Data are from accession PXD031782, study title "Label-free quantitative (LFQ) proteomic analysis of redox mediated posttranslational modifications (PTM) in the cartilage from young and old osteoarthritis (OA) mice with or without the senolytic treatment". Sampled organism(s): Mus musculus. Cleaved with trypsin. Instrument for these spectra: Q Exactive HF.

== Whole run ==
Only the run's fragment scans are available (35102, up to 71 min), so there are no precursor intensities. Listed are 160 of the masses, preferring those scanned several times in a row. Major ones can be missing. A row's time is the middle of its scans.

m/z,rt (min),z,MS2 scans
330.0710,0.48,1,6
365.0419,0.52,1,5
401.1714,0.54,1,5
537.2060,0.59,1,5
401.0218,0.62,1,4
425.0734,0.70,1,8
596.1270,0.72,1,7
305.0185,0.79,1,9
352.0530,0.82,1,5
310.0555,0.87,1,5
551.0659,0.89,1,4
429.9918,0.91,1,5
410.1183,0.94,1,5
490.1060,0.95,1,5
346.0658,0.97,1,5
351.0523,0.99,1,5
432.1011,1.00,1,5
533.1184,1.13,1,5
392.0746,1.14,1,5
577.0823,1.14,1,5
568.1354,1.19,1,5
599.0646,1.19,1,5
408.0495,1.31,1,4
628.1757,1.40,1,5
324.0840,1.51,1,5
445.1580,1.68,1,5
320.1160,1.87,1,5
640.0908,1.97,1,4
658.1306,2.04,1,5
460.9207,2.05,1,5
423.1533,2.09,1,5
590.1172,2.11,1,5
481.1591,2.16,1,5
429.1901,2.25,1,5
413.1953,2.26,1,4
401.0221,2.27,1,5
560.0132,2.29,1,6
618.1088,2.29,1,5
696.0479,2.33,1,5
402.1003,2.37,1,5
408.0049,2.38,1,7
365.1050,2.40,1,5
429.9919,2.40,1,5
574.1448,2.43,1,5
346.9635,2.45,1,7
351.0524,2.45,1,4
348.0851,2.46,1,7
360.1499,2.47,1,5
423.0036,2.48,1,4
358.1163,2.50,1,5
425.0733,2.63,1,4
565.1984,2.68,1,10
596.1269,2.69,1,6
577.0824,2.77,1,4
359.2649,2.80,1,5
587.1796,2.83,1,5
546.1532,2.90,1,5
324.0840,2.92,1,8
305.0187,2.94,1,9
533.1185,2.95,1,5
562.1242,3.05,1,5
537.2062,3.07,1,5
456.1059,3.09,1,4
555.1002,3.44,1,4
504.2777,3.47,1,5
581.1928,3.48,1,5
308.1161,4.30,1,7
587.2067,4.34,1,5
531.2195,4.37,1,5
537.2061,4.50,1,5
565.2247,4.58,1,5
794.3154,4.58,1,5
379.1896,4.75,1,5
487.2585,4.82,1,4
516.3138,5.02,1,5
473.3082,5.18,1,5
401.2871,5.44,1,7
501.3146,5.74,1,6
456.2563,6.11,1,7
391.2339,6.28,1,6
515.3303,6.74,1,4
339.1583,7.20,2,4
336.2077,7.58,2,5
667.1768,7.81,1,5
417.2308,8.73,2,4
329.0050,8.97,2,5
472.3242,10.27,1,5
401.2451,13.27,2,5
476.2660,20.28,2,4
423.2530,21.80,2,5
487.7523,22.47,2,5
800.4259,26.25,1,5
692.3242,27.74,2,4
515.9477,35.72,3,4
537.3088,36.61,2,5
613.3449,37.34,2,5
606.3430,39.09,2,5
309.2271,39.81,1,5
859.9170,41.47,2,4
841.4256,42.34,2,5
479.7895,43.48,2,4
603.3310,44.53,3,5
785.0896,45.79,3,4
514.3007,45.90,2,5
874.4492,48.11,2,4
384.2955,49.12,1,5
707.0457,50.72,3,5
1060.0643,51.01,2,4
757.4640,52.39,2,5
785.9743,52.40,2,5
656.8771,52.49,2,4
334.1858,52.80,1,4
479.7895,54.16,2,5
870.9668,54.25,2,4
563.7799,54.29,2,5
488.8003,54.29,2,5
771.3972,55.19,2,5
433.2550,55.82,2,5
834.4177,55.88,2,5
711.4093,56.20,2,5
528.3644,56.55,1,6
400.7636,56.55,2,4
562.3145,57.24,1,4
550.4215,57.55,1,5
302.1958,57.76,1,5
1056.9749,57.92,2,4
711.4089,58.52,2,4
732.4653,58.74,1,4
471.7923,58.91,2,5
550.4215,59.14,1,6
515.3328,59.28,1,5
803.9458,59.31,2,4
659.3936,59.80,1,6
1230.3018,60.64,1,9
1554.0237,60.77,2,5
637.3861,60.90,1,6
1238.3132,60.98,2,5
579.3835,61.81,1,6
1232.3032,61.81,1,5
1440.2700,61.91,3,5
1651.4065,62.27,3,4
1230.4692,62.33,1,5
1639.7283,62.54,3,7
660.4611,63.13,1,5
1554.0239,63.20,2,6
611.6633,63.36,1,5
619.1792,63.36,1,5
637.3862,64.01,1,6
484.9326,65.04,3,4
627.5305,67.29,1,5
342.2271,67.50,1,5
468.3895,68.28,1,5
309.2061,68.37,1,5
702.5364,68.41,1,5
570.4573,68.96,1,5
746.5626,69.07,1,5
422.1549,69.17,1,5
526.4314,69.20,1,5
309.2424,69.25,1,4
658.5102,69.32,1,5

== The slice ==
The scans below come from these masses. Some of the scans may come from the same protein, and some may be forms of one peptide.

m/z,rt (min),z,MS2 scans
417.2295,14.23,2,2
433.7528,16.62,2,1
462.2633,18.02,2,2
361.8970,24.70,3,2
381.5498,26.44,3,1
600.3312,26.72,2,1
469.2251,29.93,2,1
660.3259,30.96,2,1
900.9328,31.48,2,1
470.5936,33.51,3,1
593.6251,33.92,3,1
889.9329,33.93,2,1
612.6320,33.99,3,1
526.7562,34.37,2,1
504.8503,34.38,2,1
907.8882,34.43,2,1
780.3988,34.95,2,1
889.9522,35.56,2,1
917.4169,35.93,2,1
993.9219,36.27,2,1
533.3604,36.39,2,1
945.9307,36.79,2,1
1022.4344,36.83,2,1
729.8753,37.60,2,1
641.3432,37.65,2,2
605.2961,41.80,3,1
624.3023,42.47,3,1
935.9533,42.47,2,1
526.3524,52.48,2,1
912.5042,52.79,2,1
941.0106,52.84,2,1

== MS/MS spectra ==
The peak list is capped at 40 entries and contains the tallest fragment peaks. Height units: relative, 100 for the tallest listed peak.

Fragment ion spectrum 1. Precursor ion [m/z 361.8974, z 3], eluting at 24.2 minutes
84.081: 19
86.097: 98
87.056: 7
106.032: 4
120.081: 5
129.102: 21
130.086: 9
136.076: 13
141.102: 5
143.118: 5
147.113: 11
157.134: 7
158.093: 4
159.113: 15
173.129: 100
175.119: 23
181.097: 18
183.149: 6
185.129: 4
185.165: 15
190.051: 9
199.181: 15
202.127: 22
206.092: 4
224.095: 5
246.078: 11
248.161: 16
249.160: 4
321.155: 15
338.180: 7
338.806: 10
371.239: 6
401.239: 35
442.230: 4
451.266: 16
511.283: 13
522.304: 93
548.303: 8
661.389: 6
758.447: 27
Candidate: IIVPLKD[Carbamidomethyl]TK - 0.45; alternatively IIVPLK[Carbamidomethyl]DTK - 0.30
From: Titin (Ttn, A2ASS6), if the peptide is right
Assigned peaks for the leading candidate:
mz,ion
86.097,immonium L/I
758.447,y6+
129.102,y1-H2O+
84.081,immonium K-NH3
248.161,y2+
199.181,a2+
147.113,y1+
130.086,y1-NH3+
548.303,y4+
661.389,y5+

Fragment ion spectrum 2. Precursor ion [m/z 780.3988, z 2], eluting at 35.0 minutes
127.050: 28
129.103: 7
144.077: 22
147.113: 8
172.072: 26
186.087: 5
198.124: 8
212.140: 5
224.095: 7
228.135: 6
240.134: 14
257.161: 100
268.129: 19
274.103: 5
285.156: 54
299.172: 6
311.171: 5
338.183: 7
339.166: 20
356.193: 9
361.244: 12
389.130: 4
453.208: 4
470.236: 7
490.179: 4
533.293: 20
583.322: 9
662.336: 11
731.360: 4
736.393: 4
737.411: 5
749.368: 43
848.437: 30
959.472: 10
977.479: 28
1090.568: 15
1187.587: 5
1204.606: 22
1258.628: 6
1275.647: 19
Candidate: [Carbamidomethyl]-NLANLEVSEGDTIK - 0.50
From: Titin (Ttn, A2ASS6), if the peptide is right
Assigned peaks:
mz,ion
257.161,a2+
285.156,b2+
749.368,y7+
848.437,y8+
977.479,y9+
172.072,b1+
1204.606,y11+
144.077,a1+
533.293,y5+
339.166,b3-NH3+
1275.647,y12+
268.129,b2-NH3+
1090.568,y10+
361.244,y3+
662.336,y6+
959.472,y9-H2O+
356.193,b3+
583.322,b5+
147.113,y1+
338.183,b3-H2O+
129.103,y1-H2O+
470.236,b4+
299.172,int(LAN)
1258.628,y12-NH3+
228.135,int(NL)
186.087,int(AN)
274.103,int(SEG)
1187.587,y11-NH3+
731.360,y7-H2O+
453.208,b4-NH3+
389.130,int(SEGD)

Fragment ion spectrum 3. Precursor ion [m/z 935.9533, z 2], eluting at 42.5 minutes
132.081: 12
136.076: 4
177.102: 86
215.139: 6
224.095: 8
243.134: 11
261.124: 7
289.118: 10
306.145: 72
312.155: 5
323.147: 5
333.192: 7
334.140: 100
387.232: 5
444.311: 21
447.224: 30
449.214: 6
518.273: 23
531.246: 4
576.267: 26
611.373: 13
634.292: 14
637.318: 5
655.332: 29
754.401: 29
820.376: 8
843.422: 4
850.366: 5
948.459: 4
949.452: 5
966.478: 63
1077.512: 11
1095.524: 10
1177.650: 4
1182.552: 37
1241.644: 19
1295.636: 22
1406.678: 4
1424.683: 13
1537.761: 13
Candidate: [Carbamidomethyl]-FEIELSEPDVHGQWK - 0.70
From: Titin (Ttn, A2ASS6), if the peptide is right
Assigned peaks:
mz,ion
334.140,b2+
177.102,a1+
306.145,a2+
966.478,y8+
1182.552,y10+
447.224,b3+
754.401,y6+
655.332,y5+
576.267,b4+
518.273,y4+
1295.636,y11+
634.292,int(PDVHGQ)
1537.761,y13+
1424.683,y12+
243.134,int(EI)
1077.512,y9-H2O+
1095.524,y9+
333.192,y2+
215.139,int(EI-CO)
449.214,int(PDVH)
312.155,int(PDV)
949.452,y8-NH3+
323.147,int(HGQ)
1406.678,y12-H2O+

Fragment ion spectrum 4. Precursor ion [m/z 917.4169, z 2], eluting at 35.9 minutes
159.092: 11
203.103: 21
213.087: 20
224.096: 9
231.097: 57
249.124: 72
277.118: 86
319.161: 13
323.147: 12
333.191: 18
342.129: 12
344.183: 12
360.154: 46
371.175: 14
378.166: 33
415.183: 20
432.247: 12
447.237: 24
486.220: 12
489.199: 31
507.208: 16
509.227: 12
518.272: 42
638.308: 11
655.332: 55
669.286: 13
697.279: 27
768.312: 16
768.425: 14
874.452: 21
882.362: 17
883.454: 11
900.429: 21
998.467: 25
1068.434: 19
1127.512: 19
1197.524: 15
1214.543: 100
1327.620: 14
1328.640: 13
Candidate: FETEISEDDIHANWK - 0.99
From: Titin (Ttn, A2ASS6)
Assigned peaks:
mz,ion
1214.543,y10+
277.118,b2+
249.124,a2+
231.097,int(ET)
655.332,y5+
360.154,b3-H2O+
518.272,y4+
378.166,b3+
489.199,b4-H2O+
998.467,y8+
447.237,y3+
203.103,int(ET-CO)
213.087,int(ET-H2O)
1127.512,y9+
333.191,y2+
507.208,b4+
1197.524,y10-NH3+
1327.620,y11+
768.425,y6+
509.227,int(HANW)
323.147,int(HAN)
344.183,int(TEI)
638.308,y5-NH3+
883.454,y7+
159.092,immonium W

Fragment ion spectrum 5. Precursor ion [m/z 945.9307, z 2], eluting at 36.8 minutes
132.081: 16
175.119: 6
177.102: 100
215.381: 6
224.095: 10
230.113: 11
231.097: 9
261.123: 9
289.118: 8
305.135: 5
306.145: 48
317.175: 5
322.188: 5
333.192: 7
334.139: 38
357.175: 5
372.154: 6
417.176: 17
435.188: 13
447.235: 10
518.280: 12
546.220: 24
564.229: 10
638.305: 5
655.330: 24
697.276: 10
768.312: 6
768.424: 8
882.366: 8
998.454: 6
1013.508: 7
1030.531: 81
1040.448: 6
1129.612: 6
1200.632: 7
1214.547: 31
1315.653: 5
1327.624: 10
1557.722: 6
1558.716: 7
Relative to scan 4, the neutral mass is about 57.03 Da heavier. Shared peaks include scan 4's y2+, y3+, y5+, y6+, y10+ and y11+. Moved by the same mass: that scan's b2+ to 334.139, b3+ to 435.188, b4+ to 564.229.
Candidate: [Carbamidomethyl]-FETEISEDDIHANWK - 0.70
From: Titin (Ttn, A2ASS6), if the peptide is right
Assigned peaks:
mz,ion
177.102,a1+
306.145,a2+
334.139,b2+
1214.547,y10+
655.330,y5+
546.220,b4-H2O+
417.176,b3-H2O+
435.188,b3+
447.235,y3+
564.229,b4+
1327.624,y11+
231.097,int(ET)
768.424,y6+
1558.716,y13+ isotope
333.192,y2+
1557.722,y13+
322.188,int(IHA)
638.305,y5-NH3+

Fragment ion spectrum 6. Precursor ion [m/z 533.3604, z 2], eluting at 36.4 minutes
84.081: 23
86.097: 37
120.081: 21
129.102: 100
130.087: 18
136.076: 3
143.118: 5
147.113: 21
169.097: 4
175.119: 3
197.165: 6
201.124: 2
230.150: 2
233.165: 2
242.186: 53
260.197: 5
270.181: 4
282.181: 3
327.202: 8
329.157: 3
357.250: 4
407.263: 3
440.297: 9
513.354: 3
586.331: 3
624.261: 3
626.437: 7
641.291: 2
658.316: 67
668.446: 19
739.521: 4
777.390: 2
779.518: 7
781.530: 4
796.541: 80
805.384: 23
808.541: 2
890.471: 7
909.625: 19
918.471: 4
Candidate: [Carbamidomethyl]-VIGLLRPLK - 0.90
From: Titin (Ttn, A2ASS6)
Assigned peaks:
mz,ion
129.102,a1+
796.541,y7+
242.186,a2+
86.097,immonium L/I
84.081,immonium K-NH3
147.113,y1+
909.625,y8+
130.087,y1-NH3+
440.297,int(GLLR)
327.202,b3+
626.437,y5+
779.518,y7-NH3+
260.197,y2+
739.521,y6+
270.181,b2+
357.250,y3+
513.354,y4+

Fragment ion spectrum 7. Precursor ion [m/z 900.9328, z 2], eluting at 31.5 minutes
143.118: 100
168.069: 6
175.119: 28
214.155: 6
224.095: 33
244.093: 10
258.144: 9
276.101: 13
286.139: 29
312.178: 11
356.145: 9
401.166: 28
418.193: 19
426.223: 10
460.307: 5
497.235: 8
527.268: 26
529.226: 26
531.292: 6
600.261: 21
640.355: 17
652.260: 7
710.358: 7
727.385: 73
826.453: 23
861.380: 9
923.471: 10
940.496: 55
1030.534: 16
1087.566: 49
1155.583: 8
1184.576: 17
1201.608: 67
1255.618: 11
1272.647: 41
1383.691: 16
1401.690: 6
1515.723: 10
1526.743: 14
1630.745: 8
Candidate: [Carbamidomethyl]-LDDQANFNVSLTNHR - 0.90
From: Titin (Ttn, A2ASS6)
Assigned peaks:
mz,ion
143.118,a1+
727.385,y6+
1201.608,y10+
940.496,y8+
1087.566,y9+
1272.647,y11+
286.139,b2+
175.119,y1+
401.166,b3+
529.226,b4+
527.268,y4+
826.453,y7+
600.261,b5+
1184.576,y10-NH3+
640.355,y5+
1255.618,y11-NH3+
312.178,y2+
923.471,y8-NH3+
244.093,int(DQ)
1515.723,y13+
426.223,y3+
258.144,a2+
861.380,b7+
1630.745,y14+
710.358,y6-NH3+

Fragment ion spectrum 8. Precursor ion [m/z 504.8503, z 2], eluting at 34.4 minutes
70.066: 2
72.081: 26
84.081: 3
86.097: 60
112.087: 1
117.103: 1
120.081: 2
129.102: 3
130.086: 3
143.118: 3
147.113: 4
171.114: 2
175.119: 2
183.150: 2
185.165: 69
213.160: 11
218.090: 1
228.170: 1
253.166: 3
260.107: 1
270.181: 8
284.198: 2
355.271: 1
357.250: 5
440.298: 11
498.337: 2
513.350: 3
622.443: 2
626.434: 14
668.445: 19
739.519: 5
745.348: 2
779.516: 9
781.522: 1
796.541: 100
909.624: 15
Against scan 6, this peptide measures about 57.02 Da lighter. Recurring here: scan 6's y1+, y3+, y4+, y5+, y6+, y7+ and y8+. Moved by the same mass: scan 6's b2+ to 213.160, b3+ to 270.181.
Candidate: VIGLLRPLK - 0.99
From: Titin (Ttn, A2ASS6)
Assigned peaks:
mz,ion
796.541,y7+
185.165,a2+
86.097,immonium L/I
72.081,immonium V
909.624,y8+
626.434,y5+
213.160,b2+
440.298,int(GLLR)
779.516,y7-NH3+
270.181,b3+
357.250,y3+
739.519,y6+
147.113,y1+
130.086,y1-NH3+
129.102,y1-H2O+
84.081,immonium K-NH3
143.118,int(IG-CO)
513.350,y4+
284.198,int(IGL)
70.066,immonium P
171.114,int(IG)
112.087,immonium R-NH3

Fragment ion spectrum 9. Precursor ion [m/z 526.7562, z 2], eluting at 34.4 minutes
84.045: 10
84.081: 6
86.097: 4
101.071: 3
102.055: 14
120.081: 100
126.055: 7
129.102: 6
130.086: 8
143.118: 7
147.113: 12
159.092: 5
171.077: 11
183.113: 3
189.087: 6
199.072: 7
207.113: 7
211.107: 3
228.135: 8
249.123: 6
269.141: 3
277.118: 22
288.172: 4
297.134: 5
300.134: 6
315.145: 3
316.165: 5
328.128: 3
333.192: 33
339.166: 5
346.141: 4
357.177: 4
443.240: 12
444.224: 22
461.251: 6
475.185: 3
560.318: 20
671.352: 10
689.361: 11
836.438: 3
Candidate: ESFEVQWK - 0.99
From: Titin (Ttn, A2ASS6)
Assigned peaks:
mz,ion
120.081,immonium F
333.192,y2+
444.224,y3-NH3+
277.118,int(FE)
560.318,y4+
102.055,a1+
147.113,y1+
443.240,y3-H2O+
689.361,y5+
671.352,y5-H2O+
84.045,immonium E-H2O
228.135,int(VQ)
130.086,y1-NH3+
199.072,b2-H2O+
129.102,y1-H2O+
84.081,immonium K-NH3
249.123,int(FE-CO)
461.251,y3+
189.087,a2+
339.166,int(EVQ-H2O)
316.165,y2-NH3+
159.092,immonium W
346.141,b3-H2O+
357.177,int(EVQ)
836.438,y6+
101.071,immonium Q
475.185,b4-H2O+
315.145,int(QW)

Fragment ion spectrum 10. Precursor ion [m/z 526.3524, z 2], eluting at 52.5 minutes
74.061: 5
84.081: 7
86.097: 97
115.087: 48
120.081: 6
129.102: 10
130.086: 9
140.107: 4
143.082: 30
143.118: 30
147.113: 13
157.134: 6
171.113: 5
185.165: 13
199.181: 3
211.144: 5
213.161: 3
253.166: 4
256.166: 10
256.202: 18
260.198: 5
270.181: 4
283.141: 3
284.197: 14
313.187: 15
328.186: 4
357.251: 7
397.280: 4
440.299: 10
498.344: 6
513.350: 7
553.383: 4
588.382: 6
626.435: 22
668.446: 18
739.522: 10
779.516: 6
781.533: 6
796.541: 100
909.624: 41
Compared with scan 6, the neutral mass is about 14.02 Da lighter. Recurring here: that scan's y1+, y2+, y3+, y4+, y5+, y6+, y7+ and y8+. Moved by the same mass: that scan's b2+ to 256.166, b3+ to 313.187.
Candidate: [Carbamyl]-VIGLLRPLK - 0.90
From: Titin (Ttn, A2ASS6)
Assigned peaks:
mz,ion
796.541,y7+
86.097,immonium L/I
115.087,a1+
909.624,y8+
143.082,b1+
143.118,int(IG-CO)
626.435,y5+
313.187,b3+
284.197,int(IGL)
147.113,y1+
256.166,b2+
129.102,y1-H2O+
440.299,int(GLLR)
739.522,y6+
130.086,y1-NH3+
357.251,y3+
84.081,immonium K-NH3
513.350,y4+
779.516,y7-NH3+
211.144,int(PL)
171.113,int(IG)
260.198,y2+
397.280,int(IGLL)

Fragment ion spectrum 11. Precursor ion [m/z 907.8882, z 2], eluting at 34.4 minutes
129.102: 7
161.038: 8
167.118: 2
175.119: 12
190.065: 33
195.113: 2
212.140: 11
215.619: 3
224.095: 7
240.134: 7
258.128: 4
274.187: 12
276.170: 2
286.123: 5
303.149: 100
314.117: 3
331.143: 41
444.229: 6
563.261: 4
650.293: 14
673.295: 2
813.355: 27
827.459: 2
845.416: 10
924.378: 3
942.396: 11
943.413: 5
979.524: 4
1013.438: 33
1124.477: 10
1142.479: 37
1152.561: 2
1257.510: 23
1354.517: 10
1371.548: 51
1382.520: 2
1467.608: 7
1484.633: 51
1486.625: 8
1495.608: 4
Candidate: [Carbamidomethyl]-C[Carbamidomethyl]LLNDEAEYSC[Carbamidomethyl]EVR - 0.35
From: Titin (Ttn, A2ASS6), if the peptide is right
Assigned peaks:
mz,ion
303.149,a2+
1484.633,y12+
1371.548,y11+
331.143,b2+
1142.479,y9+
190.065,a1+
1013.438,y8+
813.355,y6+
1257.510,y10+
650.293,y5+
175.119,y1+
274.187,y2+
942.396,y7+
1354.517,y11-NH3+
1124.477,y9-H2O+
1467.608,y12-NH3+
444.229,b3+
563.261,y4+
673.295,b5+

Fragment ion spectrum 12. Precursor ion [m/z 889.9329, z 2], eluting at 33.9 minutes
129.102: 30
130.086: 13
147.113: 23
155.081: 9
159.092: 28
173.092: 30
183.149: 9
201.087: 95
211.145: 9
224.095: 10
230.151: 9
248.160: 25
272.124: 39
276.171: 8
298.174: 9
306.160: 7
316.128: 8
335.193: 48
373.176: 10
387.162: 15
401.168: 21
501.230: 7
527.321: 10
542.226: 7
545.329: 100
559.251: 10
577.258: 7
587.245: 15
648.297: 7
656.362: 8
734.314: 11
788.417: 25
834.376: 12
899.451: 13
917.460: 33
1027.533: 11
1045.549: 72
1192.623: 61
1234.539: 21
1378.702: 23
Candidate: AEAEWFKENEPLSTK - 0.99
From: Titin (Ttn, A2ASS6)
Assigned peaks:
mz,ion
545.329,y5+
201.087,b2+
1045.549,y9+
1192.623,y10+
335.193,y3+
272.124,b3+
917.460,y8+
173.092,a2+
129.102,y1-H2O+
159.092,immonium W
248.160,y2+
788.417,y7+
1378.702,y11+
147.113,y1+
401.168,b4+
1234.539,b10+
587.245,b5+
899.451,y8-H2O+
130.086,y1-NH3+
734.314,b6+
559.251,a5+
527.321,y5-H2O+
298.174,int(PLS)
183.149,int(PL-CO)
230.151,y2-H2O+
211.145,int(PL)
656.362,y6-H2O+
316.128,int(EW)
276.171,int(FK)
501.230,int(KENE)

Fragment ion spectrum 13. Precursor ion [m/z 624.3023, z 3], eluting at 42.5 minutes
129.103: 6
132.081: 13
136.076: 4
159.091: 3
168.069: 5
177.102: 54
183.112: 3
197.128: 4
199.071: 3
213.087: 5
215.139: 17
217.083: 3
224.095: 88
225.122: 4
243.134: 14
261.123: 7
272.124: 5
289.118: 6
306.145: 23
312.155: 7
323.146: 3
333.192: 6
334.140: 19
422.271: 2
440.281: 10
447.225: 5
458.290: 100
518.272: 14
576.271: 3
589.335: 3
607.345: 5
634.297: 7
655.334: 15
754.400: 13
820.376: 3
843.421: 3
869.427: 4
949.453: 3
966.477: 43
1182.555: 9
Candidate: [Carbamidomethyl]-FEIELSEPDVHGQWK - 0.70
From: Titin (Ttn, A2ASS6), if the peptide is right
Assigned peaks:
mz,ion
177.102,a1+
966.477,y8+
306.145,a2+
334.140,b2+
655.334,y5+
518.272,y4+
754.400,y6+
1182.555,y10+
312.155,int(PDV)
634.297,int(PDVHGQ)
129.103,y1-H2O+
333.192,y2+
447.225,b3+
869.427,y7+
159.091,immonium W
949.453,y8-NH3+
576.271,b4+
323.146,int(HGQ)

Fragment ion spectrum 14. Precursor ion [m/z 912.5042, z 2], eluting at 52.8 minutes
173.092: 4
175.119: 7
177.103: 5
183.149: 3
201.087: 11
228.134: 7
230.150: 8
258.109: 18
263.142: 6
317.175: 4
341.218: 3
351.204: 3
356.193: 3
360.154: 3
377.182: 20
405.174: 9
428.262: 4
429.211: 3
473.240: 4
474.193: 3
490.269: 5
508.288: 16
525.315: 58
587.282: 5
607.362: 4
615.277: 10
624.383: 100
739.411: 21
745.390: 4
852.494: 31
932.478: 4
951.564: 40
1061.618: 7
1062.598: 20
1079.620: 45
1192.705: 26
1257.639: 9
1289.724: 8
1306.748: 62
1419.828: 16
Candidate: AEGFINLQVIDVPGPVR - 0.99
From: Titin (Ttn, A2ASS6)
Assigned peaks:
mz,ion
624.383,y6+
1306.748,y12+
525.315,y5+
1079.620,y10+
951.564,y9+
852.494,y8+
1192.705,y11+
739.411,y7+
1062.598,y10-NH3+
377.182,a4+
258.109,b3+
508.288,y5-NH3+
1419.828,y13+
201.087,b2+
615.277,b6-NH3+
405.174,b4+
1289.724,y12-NH3+
228.134,int(IN)
175.119,y1+
1061.618,y10-H2O+
173.092,a2+
745.390,b7+
428.262,y4+
607.362,y6-NH3+
341.218,int(INL)
356.193,int(NLQ)
351.204,int(VPGP)

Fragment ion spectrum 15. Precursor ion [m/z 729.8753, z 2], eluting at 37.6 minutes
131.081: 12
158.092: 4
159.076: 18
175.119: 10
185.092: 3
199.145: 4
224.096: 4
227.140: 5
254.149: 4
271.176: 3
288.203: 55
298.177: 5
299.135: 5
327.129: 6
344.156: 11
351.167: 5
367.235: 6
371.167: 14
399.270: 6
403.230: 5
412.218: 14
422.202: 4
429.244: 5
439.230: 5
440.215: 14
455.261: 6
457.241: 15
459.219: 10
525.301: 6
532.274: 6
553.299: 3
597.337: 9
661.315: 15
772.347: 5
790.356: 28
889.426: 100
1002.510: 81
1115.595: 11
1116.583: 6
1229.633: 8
Candidate: SAANLIVEEEDLR - 0.99
From: Titin (Ttn, A2ASS6)
Assigned peaks:
mz,ion
889.426,y7+
1002.510,y8+
288.203,y2+
790.356,y6+
159.076,b2+
661.315,y5+
457.241,b5+
440.215,b5-NH3+
131.081,a2+
344.156,b4+
1115.595,y9+
175.119,y1+
1229.633,y10+
327.129,b4-NH3+
532.274,y4+
429.244,a5+
403.230,y3+
439.230,b5-H2O+
772.347,y6-H2O+
158.092,y1-NH3+
553.299,b6-NH3+
271.176,y2-NH3+

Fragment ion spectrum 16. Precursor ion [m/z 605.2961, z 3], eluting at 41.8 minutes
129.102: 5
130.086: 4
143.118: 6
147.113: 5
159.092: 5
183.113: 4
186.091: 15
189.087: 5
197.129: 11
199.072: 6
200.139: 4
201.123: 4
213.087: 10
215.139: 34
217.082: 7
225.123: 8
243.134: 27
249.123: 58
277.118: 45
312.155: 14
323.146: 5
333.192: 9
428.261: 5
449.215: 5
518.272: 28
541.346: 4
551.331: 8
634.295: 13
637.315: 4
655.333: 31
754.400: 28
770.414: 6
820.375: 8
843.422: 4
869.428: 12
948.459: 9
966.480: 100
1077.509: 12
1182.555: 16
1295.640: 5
Candidate: FEIELSEPDVHGQWK - 0.99
From: Titin (Ttn, A2ASS6)
Assigned peaks:
mz,ion
966.480,y8+
249.123,a2+
277.118,b2+
215.139,int(EI-CO)
655.333,y5+
754.400,y6+
518.272,y4+
243.134,int(EI)
1182.555,y10+
312.155,int(PDV)
634.295,int(PDVHGQ)
869.428,y7+
1077.509,y9-H2O+
213.087,int(PD)
333.192,y2+
225.123,int(EI-H2O)
217.082,int(SE)
199.072,int(SE-H2O)
449.215,int(PDVH)
323.146,int(HGQ)
159.092,immonium W
189.087,int(SE-CO)
129.102,y1-H2O+
147.113,y1+
1295.640,y11+
130.086,y1-NH3+
183.113,int(LS-H2O)
201.123,int(LS)

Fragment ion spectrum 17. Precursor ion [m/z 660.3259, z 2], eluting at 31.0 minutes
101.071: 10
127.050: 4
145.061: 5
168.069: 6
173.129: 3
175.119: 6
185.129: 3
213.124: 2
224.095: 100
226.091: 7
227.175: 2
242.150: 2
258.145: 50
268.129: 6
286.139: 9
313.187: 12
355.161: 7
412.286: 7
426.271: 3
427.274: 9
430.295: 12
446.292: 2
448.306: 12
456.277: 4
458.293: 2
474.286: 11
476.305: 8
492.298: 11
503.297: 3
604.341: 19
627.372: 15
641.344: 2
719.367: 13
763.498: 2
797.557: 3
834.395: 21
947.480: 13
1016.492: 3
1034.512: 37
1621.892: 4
Candidate: [Carbamidomethyl]-DLSIDDTSQIR - 0.55; alternatively D[Carbamidomethyl]LSIDDTSQIR - 0.10
From: Titin (Ttn, A2ASS6), if the peptide is right
Assigned peaks for the leading candidate:
mz,ion
258.145,a2+
1034.512,y9+
834.395,y7+
604.341,y5+
719.367,y6+
947.480,y8+
101.071,immonium Q
286.139,b2+
355.161,b3-H2O+
175.119,y1+
268.129,b2-H2O+
145.061,a1+
503.297,y4+
1016.492,y9-H2O+
242.150,int(QI)

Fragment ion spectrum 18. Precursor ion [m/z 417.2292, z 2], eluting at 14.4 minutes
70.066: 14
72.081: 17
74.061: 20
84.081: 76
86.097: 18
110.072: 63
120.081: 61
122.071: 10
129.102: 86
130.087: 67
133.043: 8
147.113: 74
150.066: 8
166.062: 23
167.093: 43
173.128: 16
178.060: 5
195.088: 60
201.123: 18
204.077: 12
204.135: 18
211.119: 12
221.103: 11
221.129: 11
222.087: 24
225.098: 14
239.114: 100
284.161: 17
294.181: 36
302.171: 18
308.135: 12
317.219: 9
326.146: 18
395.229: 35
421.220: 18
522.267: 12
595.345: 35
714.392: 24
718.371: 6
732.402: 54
Candidate: THSITFK - 0.99
From: Titin (Ttn, A2ASS6)
Assigned peaks:
mz,ion
239.114,b2+
129.102,y1-H2O+
84.081,immonium K-NH3
147.113,y1+
130.087,y1-NH3+
110.072,immonium H
120.081,immonium F
732.402,y6+
294.181,y2+
395.229,y3+
595.345,y5+
714.392,y6-H2O+
74.061,a1+
201.123,int(SI)
421.220,b4-H2O+
326.146,b3+
86.097,immonium L/I
302.171,int(SIT)
284.161,int(SIT-H2O)
173.128,int(SI-CO)
225.098,int(HS)
308.135,b3-H2O+
211.119,a2+
522.267,b5-H2O+
221.103,b2-H2O+

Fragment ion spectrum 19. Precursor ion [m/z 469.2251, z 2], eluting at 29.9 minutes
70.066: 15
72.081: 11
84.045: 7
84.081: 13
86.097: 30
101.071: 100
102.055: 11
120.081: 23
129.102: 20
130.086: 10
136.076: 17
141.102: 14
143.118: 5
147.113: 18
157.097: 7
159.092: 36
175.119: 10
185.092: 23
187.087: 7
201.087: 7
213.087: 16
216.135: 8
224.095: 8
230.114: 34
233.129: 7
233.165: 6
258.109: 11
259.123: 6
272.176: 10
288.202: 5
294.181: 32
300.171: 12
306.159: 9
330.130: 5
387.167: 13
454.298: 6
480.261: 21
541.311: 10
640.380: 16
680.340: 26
Candidate: [Carbamidomethyl]-AEAEWFK - 0.65
From: Titin (Ttn, A2ASS6), if the peptide is right
Assigned peaks:
mz,ion
101.071,a1+
159.092,immonium W
230.114,a2+
294.181,y2+
680.340,y5+
120.081,immonium F
480.261,y3+
129.102,y1-H2O+
147.113,y1+
84.081,immonium K-NH3
387.167,int(AEW)
102.055,immonium E
258.109,b2+
130.086,y1-NH3+
84.045,immonium E-H2O
201.087,int(EA)
330.130,int(EAE)

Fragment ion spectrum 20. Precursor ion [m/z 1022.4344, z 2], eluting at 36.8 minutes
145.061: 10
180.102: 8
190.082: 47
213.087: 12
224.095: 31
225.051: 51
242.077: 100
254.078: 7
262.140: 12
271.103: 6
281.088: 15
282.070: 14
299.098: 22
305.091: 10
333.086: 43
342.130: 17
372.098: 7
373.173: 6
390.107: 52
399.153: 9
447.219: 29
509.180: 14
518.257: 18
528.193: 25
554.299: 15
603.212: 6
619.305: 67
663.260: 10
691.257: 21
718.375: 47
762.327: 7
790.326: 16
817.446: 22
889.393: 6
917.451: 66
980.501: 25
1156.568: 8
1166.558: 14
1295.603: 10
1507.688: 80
Candidate: [Carbamidomethyl]-DC[Carbamidomethyl]GFPDEGEYVVTAGQDK - 0.85
From: Titin (Ttn, A2ASS6)
Assigned peaks:
mz,ion
1507.688,y14+
619.305,y6+
390.107,b3+
718.375,y7+
333.086,b2+
447.219,y4+
528.193,int(PDEGE)
980.501,y9+
817.446,y8+
691.257,int(PDEGEY)
518.257,y5+
342.130,int(PDE)
1166.558,y11+
262.140,y2+
213.087,int(PD)
305.091,a2+
145.061,a1+
1295.603,y12+
399.153,int(PDEG)
372.098,b3-H2O+
373.173,y3-NH3+

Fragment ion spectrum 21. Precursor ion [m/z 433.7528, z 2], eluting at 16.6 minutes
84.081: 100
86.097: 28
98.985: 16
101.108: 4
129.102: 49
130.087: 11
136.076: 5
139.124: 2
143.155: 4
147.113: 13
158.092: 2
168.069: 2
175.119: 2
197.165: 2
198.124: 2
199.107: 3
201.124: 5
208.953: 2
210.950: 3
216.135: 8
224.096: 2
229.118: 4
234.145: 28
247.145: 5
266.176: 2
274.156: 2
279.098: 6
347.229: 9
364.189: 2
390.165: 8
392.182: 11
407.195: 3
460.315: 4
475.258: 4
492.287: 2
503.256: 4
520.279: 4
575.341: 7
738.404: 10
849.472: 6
Candidate: KYDIISK - 0.99
From: Titin (Ttn, A2ASS6)
Assigned peaks:
mz,ion
84.081,immonium K-NH3
129.102,y1-H2O+
86.097,immonium L/I
234.145,y2+
147.113,y1+
130.087,y1-NH3+
392.182,int(YDI)
738.404,y6+
347.229,y3+
390.165,b3-NH3+
216.135,y2-H2O+
575.341,y5+
136.076,immonium Y
460.315,y4+
520.279,b4+
503.256,b4-NH3+
101.108,a1+
407.195,b3+
274.156,b2-H2O+

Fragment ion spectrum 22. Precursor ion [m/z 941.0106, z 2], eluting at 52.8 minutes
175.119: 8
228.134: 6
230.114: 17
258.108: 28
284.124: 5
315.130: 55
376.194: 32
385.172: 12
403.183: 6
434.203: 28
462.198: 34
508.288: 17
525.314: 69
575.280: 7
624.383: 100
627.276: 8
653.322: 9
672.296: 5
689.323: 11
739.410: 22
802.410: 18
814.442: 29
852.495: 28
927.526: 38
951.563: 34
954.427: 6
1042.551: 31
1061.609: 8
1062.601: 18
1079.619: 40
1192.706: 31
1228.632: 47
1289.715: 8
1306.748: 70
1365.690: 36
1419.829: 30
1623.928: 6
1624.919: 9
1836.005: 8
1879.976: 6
Against scan 14, this peptide measures about 57.01 Da heavier. The peaks in common include scan 14's y6+, y7+, y8+, y9+, y10+, y11+, y12+ and y13+. Moved by the same mass: that scan's b3+ to 315.130, b4+ to 462.198, b7+ to 802.410.
Candidate: [Carbamidomethyl]-AEGFINLQVIDVPGPVR - 0.65
From: Titin (Ttn, A2ASS6), if the peptide is right
Assigned peaks:
mz,ion
624.383,y6+
1306.748,y12+
525.314,y5+
315.130,b3+
1079.619,y10+
462.198,b4+
951.563,y9+
1192.706,y11+
1419.829,y13+
434.203,a4+
258.108,b2+
852.495,y8+
739.410,y7+
802.410,b7+
1062.601,y10-NH3+
508.288,y5-NH3+
230.114,a2+
689.323,b6+
1624.919,y15+ isotope
1061.609,y10-H2O+
175.119,y1+
1289.715,y12-NH3+
575.280,b5+
228.134,int(IN)
1623.928,y15+
672.296,b6-NH3+

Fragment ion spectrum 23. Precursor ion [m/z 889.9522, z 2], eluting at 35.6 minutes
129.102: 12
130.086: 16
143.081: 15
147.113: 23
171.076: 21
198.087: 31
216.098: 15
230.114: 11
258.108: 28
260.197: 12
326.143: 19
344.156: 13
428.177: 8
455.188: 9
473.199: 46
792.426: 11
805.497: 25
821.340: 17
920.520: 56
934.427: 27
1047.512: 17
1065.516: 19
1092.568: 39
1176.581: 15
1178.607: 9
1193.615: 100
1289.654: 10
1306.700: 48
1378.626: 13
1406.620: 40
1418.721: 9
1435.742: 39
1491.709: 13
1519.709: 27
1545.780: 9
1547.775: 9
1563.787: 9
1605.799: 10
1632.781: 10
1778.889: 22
Candidate: [Carbamidomethyl]-GTQEITGDDRFELIK - 0.70
From: Titin (Ttn, A2ASS6), if the peptide is right
Assigned peaks:
mz,ion
1193.615,y10+
920.520,y7+
1306.700,y11+
473.199,b4+
1406.620,b12+
1435.742,y12+
1092.568,y9+
198.087,b2-H2O+
258.108,int(QE)
1519.709,b13+
805.497,y6+
147.113,y1+
1778.889,p+
326.143,b3-H2O+
130.086,y1-NH3+
1176.581,y10-NH3+
216.098,b2+
344.156,b3+
1491.709,a13+
1378.626,a12+
129.102,y1-H2O+
260.197,y2+
230.114,int(TQ)
1632.781,b14+
455.188,b4-H2O+
1418.721,y12-NH3+
1563.787,y13+
1545.780,y13-H2O+

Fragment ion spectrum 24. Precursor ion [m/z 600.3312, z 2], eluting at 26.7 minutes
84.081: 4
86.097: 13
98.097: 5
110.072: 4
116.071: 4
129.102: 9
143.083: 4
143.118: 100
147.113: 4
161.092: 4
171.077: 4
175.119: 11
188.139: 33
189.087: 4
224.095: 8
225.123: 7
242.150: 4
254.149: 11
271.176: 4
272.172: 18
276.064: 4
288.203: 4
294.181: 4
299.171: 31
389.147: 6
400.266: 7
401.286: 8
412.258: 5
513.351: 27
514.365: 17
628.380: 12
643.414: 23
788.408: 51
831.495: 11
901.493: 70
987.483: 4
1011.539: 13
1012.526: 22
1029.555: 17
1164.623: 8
Candidate: [Carbamidomethyl]-LQIC[Carbamidomethyl]DIKPR - 0.90
From: Titin (Ttn, A2ASS6)
Assigned peaks:
mz,ion
143.118,a1+
901.493,y7+
788.408,y6+
299.171,b2+
513.351,y4+
1012.526,y8-NH3+
272.172,y2+
1029.555,y8+
1011.539,y8-H2O+
86.097,immonium L/I
628.380,y5+
175.119,y1+
400.266,y3+
389.147,int(IC[Carbamidomethyl]D)
412.258,b3+
242.150,int(QI)
271.176,a2+
276.064,int(C[Carbamidomethyl]D)
84.081,immonium K-NH3

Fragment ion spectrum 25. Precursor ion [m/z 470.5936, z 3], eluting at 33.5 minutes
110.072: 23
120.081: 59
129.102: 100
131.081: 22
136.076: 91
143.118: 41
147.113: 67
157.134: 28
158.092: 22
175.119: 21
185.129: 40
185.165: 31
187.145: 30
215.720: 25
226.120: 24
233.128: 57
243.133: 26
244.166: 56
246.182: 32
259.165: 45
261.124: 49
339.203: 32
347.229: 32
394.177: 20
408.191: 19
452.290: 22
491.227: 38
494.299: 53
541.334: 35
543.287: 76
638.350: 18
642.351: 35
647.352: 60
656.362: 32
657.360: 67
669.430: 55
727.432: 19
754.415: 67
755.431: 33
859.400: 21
Candidate: KVLEADPYFTVK - 0.99
From: Titin (Ttn, A2ASS6)
Assigned peaks:
mz,ion
129.102,y1-H2O+
136.076,immonium Y
657.360,y5+
754.415,y6+
147.113,y1+
120.081,immonium F
494.299,y4+
541.334,b5+
347.229,y3+
656.362,b6+
246.182,y2+
452.290,b4-H2O+
408.191,int(PYF)
638.350,b6-H2O+

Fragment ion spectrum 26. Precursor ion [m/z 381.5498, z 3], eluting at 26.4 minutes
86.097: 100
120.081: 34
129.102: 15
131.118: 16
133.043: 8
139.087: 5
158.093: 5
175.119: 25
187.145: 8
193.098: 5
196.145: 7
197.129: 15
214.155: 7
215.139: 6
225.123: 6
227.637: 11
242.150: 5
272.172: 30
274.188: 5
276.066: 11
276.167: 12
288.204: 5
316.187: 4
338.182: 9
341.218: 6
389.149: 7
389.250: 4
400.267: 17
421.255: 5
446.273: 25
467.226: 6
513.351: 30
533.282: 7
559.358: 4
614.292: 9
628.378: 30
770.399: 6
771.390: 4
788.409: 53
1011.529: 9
Compared with scan 24, this peptide measures about 57.02 Da lighter. Recurring here: scan 24's y1+, y2+, y3+, y4+, y5+ and y6+. Moved by the same mass: that scan's b2+ to 242.150.
Candidate: LQIC[Carbamidomethyl]DIKPR - 0.99
From: Titin (Ttn, A2ASS6)
Assigned peaks:
mz,ion
86.097,immonium L/I
788.409,y6+
628.378,y5+
513.351,y4+
272.172,y2+
175.119,y1+
400.267,y3+
276.066,int(C[Carbamidomethyl]D)
133.043,immonium C(cam)
389.149,int(IC[Carbamidomethyl]D)
214.155,a2+
225.123,b2-NH3+
770.399,y6-H2O+
242.150,b2+
158.093,y1-NH3+

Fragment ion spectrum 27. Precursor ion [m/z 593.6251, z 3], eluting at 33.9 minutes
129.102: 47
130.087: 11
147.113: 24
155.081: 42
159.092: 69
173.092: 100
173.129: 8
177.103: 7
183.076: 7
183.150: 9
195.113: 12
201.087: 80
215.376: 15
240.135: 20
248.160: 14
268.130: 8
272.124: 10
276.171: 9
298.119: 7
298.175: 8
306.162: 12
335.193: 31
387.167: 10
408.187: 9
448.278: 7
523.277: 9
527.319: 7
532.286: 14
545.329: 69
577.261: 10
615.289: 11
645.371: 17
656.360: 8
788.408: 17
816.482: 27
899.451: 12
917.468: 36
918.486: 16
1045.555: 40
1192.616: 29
The same neutral mass as scan 12, in a different charge state and at about the same time. Recurring here: that scan's y1+, y2+, y3+, y5+, y7+, y8+, y9+ and y10+.
Candidate: AEAEWFKENEPLSTK - 0.99
From: Titin (Ttn, A2ASS6)
Assigned peaks:
mz,ion
173.092,a2+
201.087,b2+
545.329,y5+
159.092,y3-H2O++
129.102,y1-H2O+
1045.555,y9+
917.468,y8+
335.193,y3+
1192.616,y10+
147.113,y1+
788.408,y7+
248.160,y2+
899.451,y8-H2O+
130.087,y1-NH3+
272.124,b3+
387.167,int(AEW)
276.171,int(FK)
523.277,y9++
656.360,y6-H2O+
298.175,int(PLS)
448.278,y4+
527.319,y5-H2O+
183.076,b2-H2O+

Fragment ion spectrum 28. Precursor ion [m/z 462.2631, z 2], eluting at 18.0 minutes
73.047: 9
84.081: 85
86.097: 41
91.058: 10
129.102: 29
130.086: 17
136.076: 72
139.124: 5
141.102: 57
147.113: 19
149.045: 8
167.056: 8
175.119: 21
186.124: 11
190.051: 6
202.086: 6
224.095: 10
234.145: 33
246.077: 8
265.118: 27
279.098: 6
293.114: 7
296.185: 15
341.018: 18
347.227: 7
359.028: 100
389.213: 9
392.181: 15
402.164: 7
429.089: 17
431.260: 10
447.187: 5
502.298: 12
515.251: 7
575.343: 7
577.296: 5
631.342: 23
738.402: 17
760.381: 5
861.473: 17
Against scan 21, this peptide measures about 57.02 Da heavier. Recurring here: that scan's y1+, y2+, y3+, y5+ and y6+. Shifted by that mass: scan 21's b4+ to 577.296.
Candidate: [Carbamidomethyl]-KYDIISK - 0.85
From: Titin (Ttn, A2ASS6)
Assigned peaks:
mz,ion
84.081,immonium K-NH3
136.076,immonium Y
86.097,immonium L/I
234.145,y2+
129.102,y1-H2O+
147.113,y1+
130.086,y1-NH3+
738.402,y6+
392.181,int(YDI)
186.124,b1+
389.213,b6++
347.227,y3+
575.343,y5+
577.296,b4+
447.187,b3-NH3+
760.381,b6-NH3+

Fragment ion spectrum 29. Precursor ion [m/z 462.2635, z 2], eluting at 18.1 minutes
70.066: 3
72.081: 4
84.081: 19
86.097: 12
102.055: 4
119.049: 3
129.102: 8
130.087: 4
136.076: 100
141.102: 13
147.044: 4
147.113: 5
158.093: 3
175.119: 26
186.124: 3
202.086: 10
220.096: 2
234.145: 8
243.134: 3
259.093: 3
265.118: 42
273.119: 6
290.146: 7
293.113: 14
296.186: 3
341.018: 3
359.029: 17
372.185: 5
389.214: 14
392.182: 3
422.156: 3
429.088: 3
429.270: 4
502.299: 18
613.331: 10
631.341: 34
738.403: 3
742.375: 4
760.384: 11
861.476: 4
Candidate: unassigned

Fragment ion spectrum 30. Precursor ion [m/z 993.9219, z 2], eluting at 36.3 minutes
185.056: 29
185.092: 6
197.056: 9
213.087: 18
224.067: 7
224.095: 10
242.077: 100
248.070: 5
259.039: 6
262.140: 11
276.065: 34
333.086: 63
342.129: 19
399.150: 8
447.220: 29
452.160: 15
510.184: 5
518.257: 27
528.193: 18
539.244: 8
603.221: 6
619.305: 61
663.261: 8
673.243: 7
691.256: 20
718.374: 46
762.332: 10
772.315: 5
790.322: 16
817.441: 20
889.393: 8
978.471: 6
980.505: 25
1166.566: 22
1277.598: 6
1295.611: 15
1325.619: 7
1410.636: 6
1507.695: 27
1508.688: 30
Relative to scan 20, this peptide measures about 57.02 Da lighter. Recurring here: scan 20's y5+, y6+, y7+, y8+, y9+, y11+, y12+ and y14+. Shifted by that mass: that scan's b2+ to 276.065, b3+ to 333.086.
Candidate: DC[Carbamidomethyl]GFPDEGEYVVTAGQDK - 0.99
From: Titin (Ttn, A2ASS6)
Assigned peaks:
mz,ion
333.086,b3+
619.305,y6+
718.374,y7+
276.065,b2+
1508.688,y14+ isotope
447.220,y4+
1507.695,y14+
518.257,y5+
980.505,y9+
1166.566,y11+
817.441,y8+
691.256,int(PDEGEY)
342.129,int(PDE)
213.087,int(PD)
528.193,int(PDEGE)
1295.611,y12+
262.140,y2+
399.150,int(PDEG)
1410.636,y13+
1277.598,y12-H2O+
185.092,int(PD-CO)
248.070,a2+

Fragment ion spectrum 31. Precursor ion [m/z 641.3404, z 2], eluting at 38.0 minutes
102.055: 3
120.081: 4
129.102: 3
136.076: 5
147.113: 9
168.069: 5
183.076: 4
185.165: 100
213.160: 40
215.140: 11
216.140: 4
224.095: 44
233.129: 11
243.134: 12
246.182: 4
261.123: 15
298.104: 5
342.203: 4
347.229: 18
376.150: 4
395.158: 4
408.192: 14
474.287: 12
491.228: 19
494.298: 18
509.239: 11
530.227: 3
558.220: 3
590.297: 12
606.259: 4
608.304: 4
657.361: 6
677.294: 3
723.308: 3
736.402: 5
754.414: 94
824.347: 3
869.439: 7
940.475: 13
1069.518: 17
Against scan 25, the neutral mass is about 128.09 Da lighter. The peaks in common include scan 25's y1+, y2+, y3+, y4+, y5+ and y6+.
Candidate: VLEADPYFTVK - 0.99
From: Titin (Ttn, A2ASS6)
Assigned peaks:
mz,ion
185.165,a2+
754.414,y6+
213.160,b2+
494.298,y4+
347.229,y3+
1069.518,y9+
261.123,int(PY)
408.192,int(PYF)
940.475,y8+
243.134,int(LE)
233.129,int(PY-CO)
215.140,int(LE-CO)
509.239,int(PYFT)
147.113,y1+
869.439,y7+
657.361,y5+
736.402,y6-H2O+
136.076,immonium Y
342.203,b3+
608.304,int(PYFTV)
120.081,immonium F
246.182,y2+
376.150,int(DPY)
129.102,y1-H2O+
102.055,immonium E

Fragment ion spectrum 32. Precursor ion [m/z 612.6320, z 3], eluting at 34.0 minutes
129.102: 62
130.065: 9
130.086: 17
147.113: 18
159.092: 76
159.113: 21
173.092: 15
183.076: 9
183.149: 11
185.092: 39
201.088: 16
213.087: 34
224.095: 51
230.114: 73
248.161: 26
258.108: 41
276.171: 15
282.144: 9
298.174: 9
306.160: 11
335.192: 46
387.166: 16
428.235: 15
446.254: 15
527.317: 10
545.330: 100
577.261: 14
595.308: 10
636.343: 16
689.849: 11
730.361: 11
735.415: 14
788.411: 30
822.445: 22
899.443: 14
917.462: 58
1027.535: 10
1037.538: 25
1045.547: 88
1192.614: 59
Compared with scan 27, the neutral mass is about 57.02 Da heavier. Shared peaks include scan 27's y1+, y2+, y3+, y5+, y7+, y8+, y9+ and y10+. Shifted by that mass: scan 27's b2+ to 258.108.
Candidate: [Carbamidomethyl]-AEAEWFKENEPLSTK - 0.65
From: Titin (Ttn, A2ASS6), if the peptide is right
Assigned peaks:
mz,ion
545.330,y5+
1045.547,y9+
159.092,y3-H2O++
230.114,a2+
129.102,y1-H2O+
1192.614,y10+
917.462,y8+
335.192,y3+
258.108,b2+
788.411,y7+
248.161,y2+
147.113,y1+
130.086,y1-NH3+
387.166,int(AEW)
201.088,int(EA)
173.092,int(EA-CO)
276.171,int(FK)
899.443,y8-H2O+
689.849,y11++
527.317,y5-H2O+
1027.535,y9-H2O+
183.076,int(EA-H2O)
298.174,int(PLS)

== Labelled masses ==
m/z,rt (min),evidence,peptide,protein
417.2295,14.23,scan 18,THSITFK,Ttn
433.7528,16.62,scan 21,KYDIISK,Ttn
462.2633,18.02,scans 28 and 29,[Carbamidomethyl]-KYDIISK,Ttn
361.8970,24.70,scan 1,IIVPLKD[Carbamidomethyl]TK (only a guess),"Ttn, if the peptide is right"
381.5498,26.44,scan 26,LQIC[Carbamidomethyl]DIKPR,Ttn
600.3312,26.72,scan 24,[Carbamidomethyl]-LQIC[Carbamidomethyl]DIKPR,Ttn
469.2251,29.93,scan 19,[Carbamidomethyl]-AEAEWFK (uncertain),"Ttn, if the peptide is right"
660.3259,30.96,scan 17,[Carbamidomethyl]-DLSIDDTSQIR (uncertain),"Ttn, if the peptide is right"
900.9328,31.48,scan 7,[Carbamidomethyl]-LDDQANFNVSLTNHR,Ttn
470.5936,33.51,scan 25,KVLEADPYFTVK,Ttn
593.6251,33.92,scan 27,AEAEWFKENEPLSTK,Ttn
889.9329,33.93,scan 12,AEAEWFKENEPLSTK,Ttn
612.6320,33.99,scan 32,[Carbamidomethyl]-AEAEWFKENEPLSTK (uncertain),"Ttn, if the peptide is right"
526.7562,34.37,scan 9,ESFEVQWK,Ttn
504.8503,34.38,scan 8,VIGLLRPLK,Ttn
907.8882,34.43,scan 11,[Carbamidomethyl]-C[Carbamidomethyl]LLNDEAEYSC[Carbamidomethyl]EVR (only a guess),"Ttn, if the peptide is right"
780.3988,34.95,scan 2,[Carbamidomethyl]-NLANLEVSEGDTIK (uncertain),"Ttn, if the peptide is right"
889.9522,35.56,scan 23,[Carbamidomethyl]-GTQEITGDDRFELIK (uncertain),"Ttn, if the peptide is right"
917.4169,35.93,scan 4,FETEISEDDIHANWK,Ttn
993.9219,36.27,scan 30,DC[Carbamidomethyl]GFPDEGEYVVTAGQDK,Ttn
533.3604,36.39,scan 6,[Carbamidomethyl]-VIGLLRPLK,Ttn
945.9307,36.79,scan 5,[Carbamidomethyl]-FETEISEDDIHANWK (uncertain),"Ttn, if the peptide is right"
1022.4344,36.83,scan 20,[Carbamidomethyl]-DC[Carbamidomethyl]GFPDEGEYVVTAGQDK,Ttn
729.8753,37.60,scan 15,SAANLIVEEEDLR,Ttn
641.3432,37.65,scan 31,VLEADPYFTVK,Ttn
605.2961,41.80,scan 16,FEIELSEPDVHGQWK,Ttn
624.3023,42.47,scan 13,[Carbamidomethyl]-FEIELSEPDVHGQWK (uncertain),"Ttn, if the peptide is right"
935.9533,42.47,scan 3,[Carbamidomethyl]-FEIELSEPDVHGQWK (uncertain),"Ttn, if the peptide is right"
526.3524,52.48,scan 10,[Carbamyl]-VIGLLRPLK,Ttn
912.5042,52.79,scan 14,AEGFINLQVIDVPGPVR,Ttn
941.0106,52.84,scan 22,[Carbamidomethyl]-AEGFINLQVIDVPGPVR (uncertain),"Ttn, if the peptide is right"

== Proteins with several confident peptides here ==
- Scans 4, 6, 7, 8, 9, 10, 12, 14, 15, 16, 18, 20, 21, 24, 25, 26, 27, 28, 30 and 31: 14 peptides of Titin (Ttn, A2ASS6). These scans cover residues 13446-13457, 13559-13573, 13771-13777, 13915-13929, 13984-13992, 14207-14213, 14367-14374, 14492-14506, 14512-14524, 14583-14600, 14757-14765, 14818-14832 and 14867-14883 of its 35213 residues. Scans 1, 2, 3, 5, 11, 13, 17, 19, 22, 23 and 32 may belong here too.